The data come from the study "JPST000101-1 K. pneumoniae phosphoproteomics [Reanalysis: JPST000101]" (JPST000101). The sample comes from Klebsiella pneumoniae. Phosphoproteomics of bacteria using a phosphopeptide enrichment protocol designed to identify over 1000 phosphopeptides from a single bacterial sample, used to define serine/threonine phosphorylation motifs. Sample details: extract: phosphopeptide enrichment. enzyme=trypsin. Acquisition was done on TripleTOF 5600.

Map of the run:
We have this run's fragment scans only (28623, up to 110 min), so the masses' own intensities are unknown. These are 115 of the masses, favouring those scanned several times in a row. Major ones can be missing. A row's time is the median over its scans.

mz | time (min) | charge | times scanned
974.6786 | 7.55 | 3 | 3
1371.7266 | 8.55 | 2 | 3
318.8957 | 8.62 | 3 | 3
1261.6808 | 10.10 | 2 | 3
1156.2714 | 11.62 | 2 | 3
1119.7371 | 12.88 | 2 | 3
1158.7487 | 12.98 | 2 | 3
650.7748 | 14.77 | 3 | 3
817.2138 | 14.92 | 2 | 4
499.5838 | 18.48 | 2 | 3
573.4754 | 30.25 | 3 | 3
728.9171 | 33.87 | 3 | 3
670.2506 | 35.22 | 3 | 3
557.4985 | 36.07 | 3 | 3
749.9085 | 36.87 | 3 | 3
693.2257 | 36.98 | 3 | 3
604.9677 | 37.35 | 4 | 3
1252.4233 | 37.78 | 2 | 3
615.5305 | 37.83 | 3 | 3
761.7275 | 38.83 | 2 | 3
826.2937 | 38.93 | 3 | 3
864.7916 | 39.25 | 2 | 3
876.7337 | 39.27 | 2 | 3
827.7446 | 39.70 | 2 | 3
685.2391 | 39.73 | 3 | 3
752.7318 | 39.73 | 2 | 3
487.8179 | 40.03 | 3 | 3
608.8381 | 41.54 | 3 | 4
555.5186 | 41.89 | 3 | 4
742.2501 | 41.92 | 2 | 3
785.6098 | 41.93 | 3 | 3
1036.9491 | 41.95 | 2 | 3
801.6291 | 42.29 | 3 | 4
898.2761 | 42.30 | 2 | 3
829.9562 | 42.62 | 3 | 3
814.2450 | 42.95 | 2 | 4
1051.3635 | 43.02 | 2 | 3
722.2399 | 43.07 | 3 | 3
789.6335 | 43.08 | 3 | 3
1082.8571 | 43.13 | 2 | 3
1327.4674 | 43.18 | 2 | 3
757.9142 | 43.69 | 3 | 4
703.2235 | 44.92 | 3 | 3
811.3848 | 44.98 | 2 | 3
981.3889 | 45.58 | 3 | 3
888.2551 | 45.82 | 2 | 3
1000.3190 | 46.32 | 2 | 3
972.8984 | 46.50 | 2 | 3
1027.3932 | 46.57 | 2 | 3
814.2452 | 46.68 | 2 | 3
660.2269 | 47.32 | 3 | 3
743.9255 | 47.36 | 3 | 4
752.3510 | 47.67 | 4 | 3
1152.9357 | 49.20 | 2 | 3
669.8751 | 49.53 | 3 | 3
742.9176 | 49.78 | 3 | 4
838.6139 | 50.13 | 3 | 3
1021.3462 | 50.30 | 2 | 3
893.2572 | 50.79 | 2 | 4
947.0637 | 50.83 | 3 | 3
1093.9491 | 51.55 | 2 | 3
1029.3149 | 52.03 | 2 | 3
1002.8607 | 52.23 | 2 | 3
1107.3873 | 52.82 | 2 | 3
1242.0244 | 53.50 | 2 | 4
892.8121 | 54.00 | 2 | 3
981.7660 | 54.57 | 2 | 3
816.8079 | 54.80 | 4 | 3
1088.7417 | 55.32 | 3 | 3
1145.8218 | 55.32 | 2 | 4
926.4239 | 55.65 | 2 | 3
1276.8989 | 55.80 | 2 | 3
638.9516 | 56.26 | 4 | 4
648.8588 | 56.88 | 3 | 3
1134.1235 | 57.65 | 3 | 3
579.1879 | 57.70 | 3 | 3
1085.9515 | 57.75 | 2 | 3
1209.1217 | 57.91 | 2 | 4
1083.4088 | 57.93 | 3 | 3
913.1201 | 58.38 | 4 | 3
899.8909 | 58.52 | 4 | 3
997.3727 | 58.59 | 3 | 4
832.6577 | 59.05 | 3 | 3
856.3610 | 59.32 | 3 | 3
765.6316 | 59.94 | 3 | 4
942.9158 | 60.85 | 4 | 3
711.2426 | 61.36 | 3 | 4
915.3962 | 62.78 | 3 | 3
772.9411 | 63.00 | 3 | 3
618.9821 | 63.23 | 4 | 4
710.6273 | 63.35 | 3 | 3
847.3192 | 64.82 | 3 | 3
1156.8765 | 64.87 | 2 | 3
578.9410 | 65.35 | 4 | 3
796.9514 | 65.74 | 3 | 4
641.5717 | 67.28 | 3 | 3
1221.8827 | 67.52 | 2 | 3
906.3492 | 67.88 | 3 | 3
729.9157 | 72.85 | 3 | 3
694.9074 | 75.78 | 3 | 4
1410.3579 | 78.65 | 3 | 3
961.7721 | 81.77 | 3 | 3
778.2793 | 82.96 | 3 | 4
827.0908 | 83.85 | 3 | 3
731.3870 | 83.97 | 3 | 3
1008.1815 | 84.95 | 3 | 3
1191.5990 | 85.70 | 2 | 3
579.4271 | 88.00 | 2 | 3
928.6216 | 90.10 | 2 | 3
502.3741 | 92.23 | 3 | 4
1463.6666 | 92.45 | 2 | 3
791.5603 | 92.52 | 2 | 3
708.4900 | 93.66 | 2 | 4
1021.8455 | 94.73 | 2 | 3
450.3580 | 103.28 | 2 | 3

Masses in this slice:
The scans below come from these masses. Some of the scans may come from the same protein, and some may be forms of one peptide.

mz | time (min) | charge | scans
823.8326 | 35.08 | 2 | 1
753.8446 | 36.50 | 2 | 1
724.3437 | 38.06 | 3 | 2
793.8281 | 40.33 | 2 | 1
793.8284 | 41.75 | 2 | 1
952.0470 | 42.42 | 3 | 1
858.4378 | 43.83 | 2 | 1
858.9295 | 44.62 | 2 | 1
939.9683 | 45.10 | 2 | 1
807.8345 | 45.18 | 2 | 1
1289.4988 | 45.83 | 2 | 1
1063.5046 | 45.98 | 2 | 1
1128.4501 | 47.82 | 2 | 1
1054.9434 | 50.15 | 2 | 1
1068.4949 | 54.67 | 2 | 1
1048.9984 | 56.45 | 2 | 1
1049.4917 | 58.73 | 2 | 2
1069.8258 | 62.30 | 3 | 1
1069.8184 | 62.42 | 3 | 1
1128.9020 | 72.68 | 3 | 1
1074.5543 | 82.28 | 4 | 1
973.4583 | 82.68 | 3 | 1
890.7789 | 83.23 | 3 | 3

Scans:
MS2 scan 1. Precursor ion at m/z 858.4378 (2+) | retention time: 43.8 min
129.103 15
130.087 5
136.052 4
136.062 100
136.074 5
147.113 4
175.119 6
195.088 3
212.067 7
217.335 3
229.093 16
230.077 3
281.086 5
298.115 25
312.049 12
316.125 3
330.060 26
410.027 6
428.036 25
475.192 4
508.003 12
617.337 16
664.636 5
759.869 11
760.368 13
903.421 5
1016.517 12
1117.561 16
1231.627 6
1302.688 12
Assignments:
175.119  y1
212.067  b2-NH3
229.093  b2
298.115  b3-H2O
316.125  b3
617.337  y6
903.421  y9
1016.517  y10
1117.561  y11
Candidate: NNSVALTINGDNGAISR
Estimated probability: 90%
From: Outer membrane lipoprotein YfeY (yfeY, A0A486QYQ2)

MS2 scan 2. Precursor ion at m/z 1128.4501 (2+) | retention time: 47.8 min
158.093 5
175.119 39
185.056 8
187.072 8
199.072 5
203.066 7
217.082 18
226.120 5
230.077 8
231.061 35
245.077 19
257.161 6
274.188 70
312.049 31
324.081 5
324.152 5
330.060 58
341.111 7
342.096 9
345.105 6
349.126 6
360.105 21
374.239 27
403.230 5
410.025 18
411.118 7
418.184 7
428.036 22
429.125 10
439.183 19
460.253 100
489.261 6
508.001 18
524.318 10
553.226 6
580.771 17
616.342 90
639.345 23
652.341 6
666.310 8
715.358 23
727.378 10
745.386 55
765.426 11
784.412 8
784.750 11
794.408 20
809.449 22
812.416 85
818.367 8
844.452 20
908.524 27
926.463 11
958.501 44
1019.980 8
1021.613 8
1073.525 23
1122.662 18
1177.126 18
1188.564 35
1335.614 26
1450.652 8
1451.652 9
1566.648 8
Assignments:
158.093  y1-NH3
175.119  y1
187.072  EG internal
199.072  ES-H2O internal
203.066  a2
217.082  ES internal
230.077  ND internal
231.061  b2
245.077  DE internal
257.161  y2-NH3
274.188  y2
342.096  b3-H2O
345.105  NDD internal
360.105  b3
403.230  y3
429.125  b4-H2O
460.253  y4
616.342  y6
727.378  y7-H2O
745.386  y7
844.452  y8
958.501  y9
1073.525  y10
1335.614  y12
1450.652  y13
1451.652  y13 iso1
Candidate: DDESENDDFDDNVEGVGEVR isolated at M+1
Estimated probability: 95%
From: Cell division protein ZipA (zipA, A6TC48)

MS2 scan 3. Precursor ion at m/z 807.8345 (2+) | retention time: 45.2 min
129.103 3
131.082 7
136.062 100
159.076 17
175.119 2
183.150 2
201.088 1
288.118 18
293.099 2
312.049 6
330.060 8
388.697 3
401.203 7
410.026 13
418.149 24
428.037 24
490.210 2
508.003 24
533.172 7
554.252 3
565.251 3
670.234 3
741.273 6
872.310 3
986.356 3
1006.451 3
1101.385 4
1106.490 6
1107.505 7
Assignments:
131.082  a2
159.076  b2
175.119  y1
288.118  b3
401.203  b4
418.149  y2
533.172  y3
670.234  y4
741.273  y5
872.310  y6
986.356  y7
1101.385  y8
Candidate: SAELLDNMAHDY[Phospho]R
Estimated probability: 99%
From: Z-ring associated protein G (FZ928_23910, A0A5C2LNC0)

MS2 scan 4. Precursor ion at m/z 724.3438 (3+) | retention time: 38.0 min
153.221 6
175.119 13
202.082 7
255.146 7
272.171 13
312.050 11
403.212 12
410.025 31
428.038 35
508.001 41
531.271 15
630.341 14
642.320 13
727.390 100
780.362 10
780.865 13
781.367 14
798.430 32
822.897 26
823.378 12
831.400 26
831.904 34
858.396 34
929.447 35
Assignments:
175.119  y1
202.082  SN internal
255.146  y2-NH3
272.171  y2
403.212  y3
531.271  y4
630.341  y5
642.320  b5
727.390  y6
798.430  y7
858.396  b7
Candidate: NRLEESEASNDQAPVQMPR
Estimated probability: 99%
From: Z-ring associated protein G (FZ928_23910, A0A5C2LNC0)

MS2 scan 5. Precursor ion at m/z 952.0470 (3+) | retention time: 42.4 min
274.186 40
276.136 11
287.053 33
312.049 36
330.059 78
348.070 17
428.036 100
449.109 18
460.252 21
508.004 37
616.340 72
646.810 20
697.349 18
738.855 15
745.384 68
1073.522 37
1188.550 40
Assignments:
274.186  y2
276.136  b2
460.252  y4
616.340  y6
745.384  y7
1073.522  y10
1188.550  y11
Candidate: M[Oxidation]KS[Phospho]RDDESENDDFDDNVEGVGEVR isolated at M+1
Estimated probability: 50%
Could also be: M[Oxidation]KSRDDES[Phospho]ENDDFDDNVEGVGEVR isolated at M+1 [40%]
Positional isomers that this scan does not fully resolve.
From: Cell division protein ZipA (zipA, A6TC48)

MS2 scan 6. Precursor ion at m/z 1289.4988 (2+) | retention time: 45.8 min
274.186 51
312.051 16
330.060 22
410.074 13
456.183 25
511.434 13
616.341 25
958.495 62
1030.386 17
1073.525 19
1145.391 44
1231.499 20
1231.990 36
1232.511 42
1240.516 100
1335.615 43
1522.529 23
Assignments:
274.186  y2
456.183  b4-H3PO4
616.341  y6
958.495  y9
1073.525  y10
1145.391  b10-H3PO4
1240.516  p-H3PO4++
1335.615  y12
1522.529  b13-H3PO4
Candidate: S[Phospho]RDDESENDDFDDNVEGVGEVR
Estimated probability: 80%
Could also be: SRDDES[Phospho]ENDDFDDNVEGVGEVR [10%]
Positional isomers that this scan does not fully resolve.
From: Cell division protein ZipA (zipA, A6TC48)

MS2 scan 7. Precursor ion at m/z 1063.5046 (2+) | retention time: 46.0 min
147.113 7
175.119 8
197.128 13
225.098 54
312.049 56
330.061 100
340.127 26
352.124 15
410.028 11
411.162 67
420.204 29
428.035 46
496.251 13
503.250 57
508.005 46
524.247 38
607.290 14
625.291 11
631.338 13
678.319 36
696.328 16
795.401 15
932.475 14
Assignments:
147.113  y1
225.098  b2
340.127  b3
411.162  b4
496.251  a5
503.250  y5-H3PO4
524.247  b5
625.291  b6
631.338  y6-H3PO4
678.319  b7-H2O
696.328  b7
795.401  b8
932.475  y9-H3PO4
Candidate: SHDALTAVTSLSVDKT[Phospho]SGEK
Estimated probability: 40%
Could also be: SHDALTAVTSLSVDKTS[Phospho]GEK [40%]; SHDALTAVTSLS[Phospho]VDKTSGEK [10%]
Positional isomers that this scan does not fully resolve.
From: Large ribosomal subunit protein bL32 (rpmF, A6T7E9)

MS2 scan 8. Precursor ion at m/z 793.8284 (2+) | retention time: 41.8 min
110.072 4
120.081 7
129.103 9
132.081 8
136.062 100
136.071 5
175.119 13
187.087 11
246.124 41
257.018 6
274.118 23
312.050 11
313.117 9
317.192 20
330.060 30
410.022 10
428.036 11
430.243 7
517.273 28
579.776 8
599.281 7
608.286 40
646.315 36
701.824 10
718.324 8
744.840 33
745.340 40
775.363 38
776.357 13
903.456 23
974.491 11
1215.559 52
Assignments:
175.119  y1
246.124  a2
274.118  b2
317.192  y3
517.273  y5
579.776  y11-H3PO4++
608.286  y12-H3PO4++
646.315  y6
744.840  p-H3PO4++
745.340  p-H3PO4++ iso1
775.363  y7
903.456  y8
974.491  y9
1215.559  y12-H3PO4
Candidate: SWGS[Phospho]DAKEEAEAAR
Estimated probability: 99%
From: Membrane protein (elaB_2, A0A2X3CV86)

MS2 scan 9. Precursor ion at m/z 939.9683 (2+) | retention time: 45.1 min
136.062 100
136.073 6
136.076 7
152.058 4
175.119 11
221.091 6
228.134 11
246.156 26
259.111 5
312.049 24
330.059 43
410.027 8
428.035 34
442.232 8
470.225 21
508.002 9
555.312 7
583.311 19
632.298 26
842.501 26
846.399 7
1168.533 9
Assignments:
175.119  y1
228.134  b2
246.156  y2
632.298  y6
846.399  y8
1168.533  y11
Candidate: VQLQELGHQVDAAEDAR
Estimated probability: 90%
From: DNA-binding transcriptional regulator PhoP (phoP_1, A0A377WKX8)

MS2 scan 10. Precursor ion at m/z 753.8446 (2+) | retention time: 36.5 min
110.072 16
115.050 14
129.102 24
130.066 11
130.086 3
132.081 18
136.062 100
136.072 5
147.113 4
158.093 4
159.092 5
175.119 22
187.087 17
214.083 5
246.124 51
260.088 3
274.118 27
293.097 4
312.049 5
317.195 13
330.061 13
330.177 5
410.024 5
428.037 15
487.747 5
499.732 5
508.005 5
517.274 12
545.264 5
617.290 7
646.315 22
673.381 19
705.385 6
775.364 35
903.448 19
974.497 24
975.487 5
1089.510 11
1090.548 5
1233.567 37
Compared with scan 8, the neutral mass is about 79.97 Da lighter. Recurring here: that scan's b2, y1, y3, y5, y6, y7, y8 and y9.
Assignments:
158.093  y1-NH3
159.092  imm(W)
175.119  y1
246.124  a2
260.088  GSD internal
274.118  b2
317.195  y3
487.747  y9++
517.274  y5
545.264  y10++
617.290  y12++
646.315  y6
775.364  y7
903.448  y8
974.497  y9
1089.510  y10
1233.567  y12
Candidate: SWGSDAKEEAEAAR
Estimated probability: 99%
From: Membrane protein (elaB_2, A0A2X3CV86)

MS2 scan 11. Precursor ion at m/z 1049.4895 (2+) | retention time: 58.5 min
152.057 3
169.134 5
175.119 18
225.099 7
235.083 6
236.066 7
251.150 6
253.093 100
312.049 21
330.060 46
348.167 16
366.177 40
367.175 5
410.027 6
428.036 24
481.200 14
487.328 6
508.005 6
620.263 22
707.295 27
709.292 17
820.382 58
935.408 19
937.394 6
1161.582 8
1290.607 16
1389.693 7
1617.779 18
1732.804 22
Assignments:
175.119  y1
225.099  a2
235.083  b2-H2O
251.150  HL internal
253.093  b2
348.167  b3-H2O
366.177  b3
481.200  b4
620.263  y5
707.295  y6
709.292  b7
820.382  y7
935.408  y8
937.394  b9
1161.582  y10
1290.607  y11
1389.693  y12
1617.779  y15
1732.804  y16
Candidate: DHLN[Deamidated]GNGVEIIDISPMGC[Carbamidomethyl]R
Estimated probability: 95%
From: S-ribosylhomocysteine lyase (luxS, A0A486UCI3)

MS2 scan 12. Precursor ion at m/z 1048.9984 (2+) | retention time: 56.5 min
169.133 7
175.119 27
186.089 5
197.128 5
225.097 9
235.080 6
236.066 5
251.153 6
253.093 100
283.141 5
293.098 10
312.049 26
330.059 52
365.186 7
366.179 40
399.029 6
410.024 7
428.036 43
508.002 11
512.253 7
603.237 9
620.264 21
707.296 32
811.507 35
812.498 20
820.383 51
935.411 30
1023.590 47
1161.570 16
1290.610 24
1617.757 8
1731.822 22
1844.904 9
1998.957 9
Compared with scan 11, the neutral mass is about 0.98 Da lighter. The peaks in common include that scan's y1, y5, y6, y7, y8, y10, y11 and y15. Moved by the same mass: that scan's y16 to 1731.822.
Assignments:
175.119  y1
225.097  a2
235.080  b2-H2O
251.153  HL internal
253.093  b2
366.179  b3
603.237  y5-NH3
620.264  y5
707.296  y6
820.383  y7
935.411  y8
1161.570  y10
1290.610  y11
1617.757  y15
1731.822  y16
1844.904  y17
Candidate: DHLNGNGVEIIDISPMGC[Carbamidomethyl]R
Estimated probability: 99%
From: S-ribosylhomocysteine lyase (luxS, A0A486UCI3)

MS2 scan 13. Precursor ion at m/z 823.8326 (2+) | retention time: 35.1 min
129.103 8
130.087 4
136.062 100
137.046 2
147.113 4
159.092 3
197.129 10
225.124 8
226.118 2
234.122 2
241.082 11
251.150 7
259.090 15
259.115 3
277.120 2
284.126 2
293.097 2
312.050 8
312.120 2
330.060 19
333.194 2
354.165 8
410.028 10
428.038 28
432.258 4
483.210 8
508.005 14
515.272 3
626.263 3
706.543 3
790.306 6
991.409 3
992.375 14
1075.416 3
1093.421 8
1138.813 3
Assignments:
129.103  y1-H2O
130.087  y1-NH3
147.113  y1
197.129  a2
225.124  b2
354.165  b3
432.258  y3
483.210  b4
790.306  y5
992.375  y7
1075.416  y8-H2O
1093.421  y8
Candidate: [Gln->pyro-Glu]-QIEEATSDY[Phospho]DREK
Estimated probability: 99%
From: Chaperonin GroEL (groEL, O66026)

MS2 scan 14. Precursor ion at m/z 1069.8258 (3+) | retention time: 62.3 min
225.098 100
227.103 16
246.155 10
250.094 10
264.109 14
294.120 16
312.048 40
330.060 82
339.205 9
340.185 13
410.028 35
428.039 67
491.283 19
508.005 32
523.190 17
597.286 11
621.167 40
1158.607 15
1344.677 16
Assignments:
225.098  b2
294.120  b3-H3PO4
340.185  PEL internal
491.283  y5
523.190  b5-H3PO4
597.286  PELQE internal
621.167  b5
1158.607  y11
1344.677  y13
Candidate: SHS[Phospho]NDPELQEYLEQLGEHQTTSIGSSLK
Estimated probability: 60%
From: 3'(2'),5'-bisphosphate nucleotidase CysQ (cysQ, A6THC5), if the peptide is right

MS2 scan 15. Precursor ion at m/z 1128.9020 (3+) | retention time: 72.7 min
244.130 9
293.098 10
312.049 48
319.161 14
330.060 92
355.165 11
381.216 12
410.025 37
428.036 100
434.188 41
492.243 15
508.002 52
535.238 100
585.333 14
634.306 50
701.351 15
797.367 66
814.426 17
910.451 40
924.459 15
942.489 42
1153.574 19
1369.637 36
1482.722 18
Assignments:
244.130  VSG internal
319.161  y3
381.216  b4-NH3
434.188  y4
535.238  y5
634.306  y6
701.351  b7
797.367  y7
814.426  b8
910.451  y8
942.489  b9
1153.574  y11
1369.637  y13
1482.722  y14
Candidate: LGVQSTDIQPSPVSGM[Oxidation]STVLTDSGVLYVTDDGK isolated at M+2
Estimated probability: 90%
From: Thiol:disulfide interchange protein (dsbC, A6TDP7)

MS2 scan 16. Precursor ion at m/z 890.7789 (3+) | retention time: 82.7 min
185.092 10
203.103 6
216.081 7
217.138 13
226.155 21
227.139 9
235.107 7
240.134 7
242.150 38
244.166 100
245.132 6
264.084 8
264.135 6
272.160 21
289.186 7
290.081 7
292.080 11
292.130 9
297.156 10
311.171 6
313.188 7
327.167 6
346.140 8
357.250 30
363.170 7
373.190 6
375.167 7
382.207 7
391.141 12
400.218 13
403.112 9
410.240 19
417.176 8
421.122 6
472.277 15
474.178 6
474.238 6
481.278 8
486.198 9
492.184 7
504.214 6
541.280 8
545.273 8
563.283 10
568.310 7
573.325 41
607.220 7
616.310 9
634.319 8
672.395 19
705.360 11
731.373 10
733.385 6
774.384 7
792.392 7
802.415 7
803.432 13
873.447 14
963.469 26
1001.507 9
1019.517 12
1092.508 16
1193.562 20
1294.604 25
Assignments:
185.092  TT-H2O internal
203.103  TT internal
217.138  LM-CO internal
226.155  y2-H2O
227.139  y2-NH3
235.107  YA internal
242.150  LQ internal
244.166  y2
245.132  LM internal
264.084  C[Carbamidomethyl]M-CO internal
264.135  QY-CO internal
272.160  b3
290.081  EC[Carbamidomethyl] internal
292.080  C[Carbamidomethyl]M internal
292.130  QY internal
313.188  ALQ internal
357.250  y3
363.170  QYA internal
373.190  AGLM internal
382.207  b4-H2O
400.218  b4
403.112  EC[Carbamidomethyl]M-H2O internal
421.122  EC[Carbamidomethyl]M internal
472.277  y4
545.273  b5-H2O
563.283  b5
573.325  y5
616.310  b6-H2O
634.319  b6
672.395  y6
705.360  b7
774.384  b8-H2O
792.392  b8
803.432  y7
873.447  b9-H2O
963.469  y8
1001.507  b11-H2O
1019.517  b11
1092.508  y9
1193.562  y10
1294.604  y11
Candidate: SALQYAASVAGLMITTEC[Carbamidomethyl]MVTDLPK
Estimated probability: 99%
From: Chaperonin GroEL (groEL, O66026)

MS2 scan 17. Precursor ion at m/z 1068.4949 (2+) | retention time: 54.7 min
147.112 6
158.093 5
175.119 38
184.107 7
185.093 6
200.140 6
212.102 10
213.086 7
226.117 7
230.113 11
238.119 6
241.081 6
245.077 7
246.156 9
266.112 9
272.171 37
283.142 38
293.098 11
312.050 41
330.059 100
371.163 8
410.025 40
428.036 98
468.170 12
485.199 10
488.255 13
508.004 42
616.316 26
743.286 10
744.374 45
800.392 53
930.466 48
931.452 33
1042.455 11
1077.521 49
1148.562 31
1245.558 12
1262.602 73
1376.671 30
Assignments:
158.093  y1-NH3
175.119  y1
212.102  b2-H2O
213.086  b2-NH3
230.113  b2
245.077  DE internal
246.156  y2
283.142  b3-H2O
485.199  b5-H2O
488.255  y4
616.316  y5
743.286  b7-H2O
744.374  y6
1077.521  y8
1148.562  y9
1262.602  y10
Candidate: QTASDEEINAFWQQNQAR
Estimated probability: 99%
From: Periplasmic chaperone PpiD (B5L96_18695, A0A422ZQ93)

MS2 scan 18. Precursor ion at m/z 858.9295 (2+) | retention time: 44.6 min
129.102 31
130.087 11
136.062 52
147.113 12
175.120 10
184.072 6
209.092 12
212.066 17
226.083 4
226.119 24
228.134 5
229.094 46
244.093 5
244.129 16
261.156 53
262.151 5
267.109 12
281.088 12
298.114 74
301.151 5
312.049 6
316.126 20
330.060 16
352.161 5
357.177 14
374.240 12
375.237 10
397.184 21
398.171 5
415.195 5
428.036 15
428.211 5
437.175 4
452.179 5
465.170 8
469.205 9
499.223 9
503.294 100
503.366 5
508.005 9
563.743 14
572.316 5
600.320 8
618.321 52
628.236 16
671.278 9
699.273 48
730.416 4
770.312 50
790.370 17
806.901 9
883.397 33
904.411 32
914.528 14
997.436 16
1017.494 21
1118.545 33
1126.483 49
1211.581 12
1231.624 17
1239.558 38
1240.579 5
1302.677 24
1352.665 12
Against scan 1, the neutral mass is about 0.98 Da heavier. Recurring here: that scan's b2, b3 and y1. Shifted by that mass: that scan's y6 to 618.321, y9 to 904.411, y10 to 1017.494, y11 to 1118.545.
Assignments:
175.120  y1
212.066  b2-NH3
228.134  IN internal
229.094  b2
244.093  N[Deamidated]GA internal
262.151  y2
298.114  b3-H2O
301.151  NSV internal
316.126  b3
357.177  N[Deamidated]GAI internal
375.237  y3
397.184  b4-H2O
398.171  b4-NH3
415.195  b4
469.205  b5-NH3
503.294  y5
618.321  y6
790.370  y8
904.411  y9
1017.494  y10
1118.545  y11
1231.624  y12
1302.677  y13
Candidate: NNSVALTINGDN[Deamidated]GAISR
Estimated probability: 99%
From: Outer membrane lipoprotein YfeY (yfeY, A0A486QYQ2)

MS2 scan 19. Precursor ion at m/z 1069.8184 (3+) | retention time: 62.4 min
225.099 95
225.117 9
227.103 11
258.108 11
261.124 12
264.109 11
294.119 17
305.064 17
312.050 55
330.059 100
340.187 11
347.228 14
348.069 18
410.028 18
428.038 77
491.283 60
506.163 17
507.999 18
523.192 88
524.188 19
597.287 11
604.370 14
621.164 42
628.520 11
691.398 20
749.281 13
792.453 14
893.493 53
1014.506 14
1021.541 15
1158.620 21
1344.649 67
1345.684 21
Assignments:
225.099  b2
227.103  PE internal
258.108  QE internal
294.119  b3-H3PO4
305.064  HS[Phospho] internal
340.187  PEL internal
347.228  y3
491.283  y5
523.192  b5-H3PO4
597.287  PELQE internal
604.370  y6
621.164  b5
691.398  y7
749.281  b7-H3PO4
792.453  y8
893.493  y9
1021.541  y10
1158.620  y11
1344.649  y13
Candidate: SHS[Phospho]NDPELQEYLEQLGEHQTTSIGSSLK
Estimated probability: 80%
Could also be: S[Phospho]HSNDPELQEYLEQLGEHQTTSIGSSLK [10%]
Positional isomers that this scan does not fully resolve.
From: 3'(2'),5'-bisphosphate nucleotidase CysQ (cysQ, A6THC5)

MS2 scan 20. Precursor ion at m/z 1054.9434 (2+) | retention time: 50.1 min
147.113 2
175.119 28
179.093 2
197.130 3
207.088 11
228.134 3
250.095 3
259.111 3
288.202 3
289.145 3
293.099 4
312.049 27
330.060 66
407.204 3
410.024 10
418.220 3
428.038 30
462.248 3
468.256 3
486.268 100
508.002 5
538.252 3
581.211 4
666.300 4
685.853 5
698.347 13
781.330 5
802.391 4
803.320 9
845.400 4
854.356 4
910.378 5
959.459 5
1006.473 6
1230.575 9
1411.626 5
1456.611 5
Assignments:
175.119  y1
197.130  PV internal
407.204  b4-H3PO4
468.256  y4-H2O
486.268  y4
666.300  b6-H3PO4
698.347  y6
781.330  b7-H3PO4
910.378  b16++
959.459  y8
1230.575  y11
Candidate: TVS[Phospho]HMQDEAANFPDPVDR
Estimated probability: 60%
Could also be: T[Phospho]VSHMQDEAANFPDPVDR [35%]
Positional isomers that this scan does not fully resolve.
From: RNA polymerase-binding transcription factor DksA (dksA, A0A377TLM7)

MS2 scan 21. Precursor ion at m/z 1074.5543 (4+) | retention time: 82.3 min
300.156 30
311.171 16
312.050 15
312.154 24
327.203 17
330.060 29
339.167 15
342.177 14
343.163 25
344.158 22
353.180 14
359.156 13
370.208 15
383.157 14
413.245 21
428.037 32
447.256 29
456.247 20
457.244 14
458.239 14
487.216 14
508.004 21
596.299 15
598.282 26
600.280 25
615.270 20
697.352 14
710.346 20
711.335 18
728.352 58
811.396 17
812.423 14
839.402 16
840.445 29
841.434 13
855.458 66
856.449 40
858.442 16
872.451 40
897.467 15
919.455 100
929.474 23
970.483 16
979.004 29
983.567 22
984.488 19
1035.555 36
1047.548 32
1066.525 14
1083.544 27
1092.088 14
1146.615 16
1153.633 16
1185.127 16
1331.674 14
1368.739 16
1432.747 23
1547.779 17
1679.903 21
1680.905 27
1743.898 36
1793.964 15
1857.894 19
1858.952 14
Assignments:
300.156  DAI internal
311.171  VNP internal
312.154  PVD internal
327.203  IVN internal
342.177  VQN internal
343.163  GVDA internal
344.158  SQQ internal
359.156  b4
370.208  QQL internal
447.256  y4
457.244  SQQL internal
487.216  b5
598.282  PVDTNA internal
615.270  b6
710.346  b7-H2O
711.335  b7-NH3
728.352  b7
839.402  b8-NH3
855.458  y8-CH4SO
872.451  y16++
919.455  y8
929.474  y17++
970.483  y18-NH3++
979.004  y18++
984.488  b9
1035.555  y19++
1047.548  y9
1066.525  b10-NH3
1083.544  b10
1092.088  y20++
1146.615  y10
1185.127  y22++
1432.747  y13
1547.779  y14
1679.903  b32-H2O++
1743.898  y16
1793.964  b34++
1858.952  b35-NH3++
Candidate: GDVSQQLQQVQNFIGQGVDAIIVNPVDTNAVKPIM[Oxidation]DQATK
Estimated probability: 99%
From: Sugar ABC transporter substrate-binding protein (FME62_03985, A0AAW9URE3)

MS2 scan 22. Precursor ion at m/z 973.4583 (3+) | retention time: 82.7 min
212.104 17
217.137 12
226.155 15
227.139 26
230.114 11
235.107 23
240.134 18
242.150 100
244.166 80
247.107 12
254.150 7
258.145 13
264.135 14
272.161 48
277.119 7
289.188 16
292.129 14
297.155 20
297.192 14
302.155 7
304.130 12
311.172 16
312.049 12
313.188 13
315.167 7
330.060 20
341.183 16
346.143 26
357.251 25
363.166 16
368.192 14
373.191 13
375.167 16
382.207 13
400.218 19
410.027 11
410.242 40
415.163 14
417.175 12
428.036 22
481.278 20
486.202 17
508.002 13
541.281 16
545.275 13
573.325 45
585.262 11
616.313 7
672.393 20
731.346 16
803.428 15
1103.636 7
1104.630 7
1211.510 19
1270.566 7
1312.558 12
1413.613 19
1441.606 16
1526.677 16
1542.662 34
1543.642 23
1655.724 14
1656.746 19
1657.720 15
Assignments:
212.104  AAS-H2O internal
226.155  y2-H2O
227.139  y2-NH3
230.114  AAS internal
240.134  ASV-H2O internal
242.150  AGL internal
244.166  y2
254.150  b3-H2O
258.145  ASV internal
272.161  b3
302.155  GLM internal
313.188  ALQ internal
315.167  SVAG internal
357.251  y3
363.166  QYA internal
373.191  AGLM internal
382.207  b4-H2O
400.218  b4
545.275  b5-H2O
573.325  y5
616.313  b6-H2O
672.393  y6
803.428  y7
1211.510  y8
1441.606  y10
1542.662  y11
1655.724  y12
Candidate: SALQYAASVAGLMITTEC[Glutathione]MVTDLPK
Estimated probability: 40%
From: Chaperonin GroEL (groEL, O66026), if the peptide is right

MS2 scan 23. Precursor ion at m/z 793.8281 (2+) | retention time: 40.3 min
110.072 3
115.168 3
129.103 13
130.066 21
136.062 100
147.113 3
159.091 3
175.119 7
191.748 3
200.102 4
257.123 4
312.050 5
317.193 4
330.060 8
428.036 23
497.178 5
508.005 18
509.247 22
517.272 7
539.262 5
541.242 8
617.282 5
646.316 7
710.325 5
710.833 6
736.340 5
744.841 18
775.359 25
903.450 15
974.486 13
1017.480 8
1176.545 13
Same precursor as scan 8. A modification may sit on another residue here, which would move the fragments between the two sites. Recurring here: that scan's y1, y3, y5, y6, y7, y8 and y9.
Assignments:
159.091  imm(W)
175.119  y1
317.193  y3
517.272  y5
617.282  y12++
646.316  y6
710.325  y13++
744.841  p-H3PO4++
775.359  y7
903.450  y8
974.486  y9
1176.545  y11
Candidate: S[Phospho]WGSDAKEEAEAAR
Estimated probability: 99%
From: Membrane protein (elaB_2, A0A2X3CV86)

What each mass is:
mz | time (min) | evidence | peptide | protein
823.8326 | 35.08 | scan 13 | [Gln->pyro-Glu]-QIEEATSDY[Phospho]DREK | groEL
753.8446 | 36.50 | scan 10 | SWGSDAKEEAEAAR | Membrane protein (A0A2X3CV86)
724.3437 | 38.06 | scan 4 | NRLEESEASNDQAPVQMPR | Z-ring associated protein G (A0A5C2LNC0)
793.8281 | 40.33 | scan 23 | S[Phospho]WGSDAKEEAEAAR | Membrane protein (A0A2X3CV86)
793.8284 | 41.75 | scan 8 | SWGS[Phospho]DAKEEAEAAR | Membrane protein (A0A2X3CV86)
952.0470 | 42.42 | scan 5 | M[Oxidation]KS[Phospho]RDDESENDDFDDNVEGVGEVR isolated at M+1 (site uncertain) | zipA
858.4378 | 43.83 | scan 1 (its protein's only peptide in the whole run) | NNSVALTINGDNGAISR | yfeY (rests on one peptide)
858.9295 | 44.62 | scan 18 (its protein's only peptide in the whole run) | NNSVALTINGDN[Deamidated]GAISR | yfeY (rests on one peptide)
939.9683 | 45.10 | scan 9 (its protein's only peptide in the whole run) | VQLQELGHQVDAAEDAR | DNA-binding transcriptional regulator PhoP (A0A377WKX8) (rests on one peptide)
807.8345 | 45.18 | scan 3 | SAELLDNMAHDY[Phospho]R | Z-ring associated protein G (A0A5C2LNC0)
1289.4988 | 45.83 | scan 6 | S[Phospho]RDDESENDDFDDNVEGVGEVR (site uncertain) | zipA
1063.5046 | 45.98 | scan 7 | SHDALTAVTSLSVDKT[Phospho]SGEK (site uncertain) | rpmF
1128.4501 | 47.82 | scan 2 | DDESENDDFDDNVEGVGEVR isolated at M+1 | zipA
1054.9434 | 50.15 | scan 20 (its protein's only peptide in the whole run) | TVS[Phospho]HMQDEAANFPDPVDR (site uncertain) | dksA (rests on one peptide)
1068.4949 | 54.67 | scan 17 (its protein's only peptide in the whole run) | QTASDEEINAFWQQNQAR | Periplasmic chaperone PpiD (A0A422ZQ93) (rests on one peptide)
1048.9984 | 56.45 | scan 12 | DHLNGNGVEIIDISPMGC[Carbamidomethyl]R | luxS
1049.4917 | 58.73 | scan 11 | DHLN[Deamidated]GNGVEIIDISPMGC[Carbamidomethyl]R | luxS
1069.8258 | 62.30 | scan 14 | SHS[Phospho]NDPELQEYLEQLGEHQTTSIGSSLK (uncertain) | cysQ, if the peptide is right
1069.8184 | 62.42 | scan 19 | SHS[Phospho]NDPELQEYLEQLGEHQTTSIGSSLK (site uncertain) | cysQ
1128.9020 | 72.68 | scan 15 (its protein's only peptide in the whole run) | LGVQSTDIQPSPVSGM[Oxidation]STVLTDSGVLYVTDDGK isolated at M+2 | dsbC (rests on one peptide)
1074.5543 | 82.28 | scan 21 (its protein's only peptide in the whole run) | GDVSQQLQQVQNFIGQGVDAIIVNPVDTNAVKPIM[Oxidation]DQATK | Sugar ABC transporter substrate-binding protein (A0AAW9URE3) (rests on one peptide)
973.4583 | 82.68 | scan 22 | SALQYAASVAGLMITTEC[Glutathione]MVTDLPK (only a guess) | groEL, if the peptide is right
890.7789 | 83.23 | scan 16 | SALQYAASVAGLMITTEC[Carbamidomethyl]MVTDLPK | groEL

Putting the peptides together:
- Scans 2, 5 and 6: 3 peptides of Cell division protein ZipA (zipA, A6TC48). These scans cover residues 44-67 of its 353 residues.
- Scans 3 and 4: 2 peptides of Z-ring associated protein G (FZ928_23910, A0A5C2LNC0). These scans cover residues 59-71 and 97-115 of its 132 residues.
- Scans 13 and 16: 2 peptides of Chaperonin GroEL (groEL, O66026). These scans cover residues 351-363 and 501-525 of its 547 residues. Scan 22 may belong here too.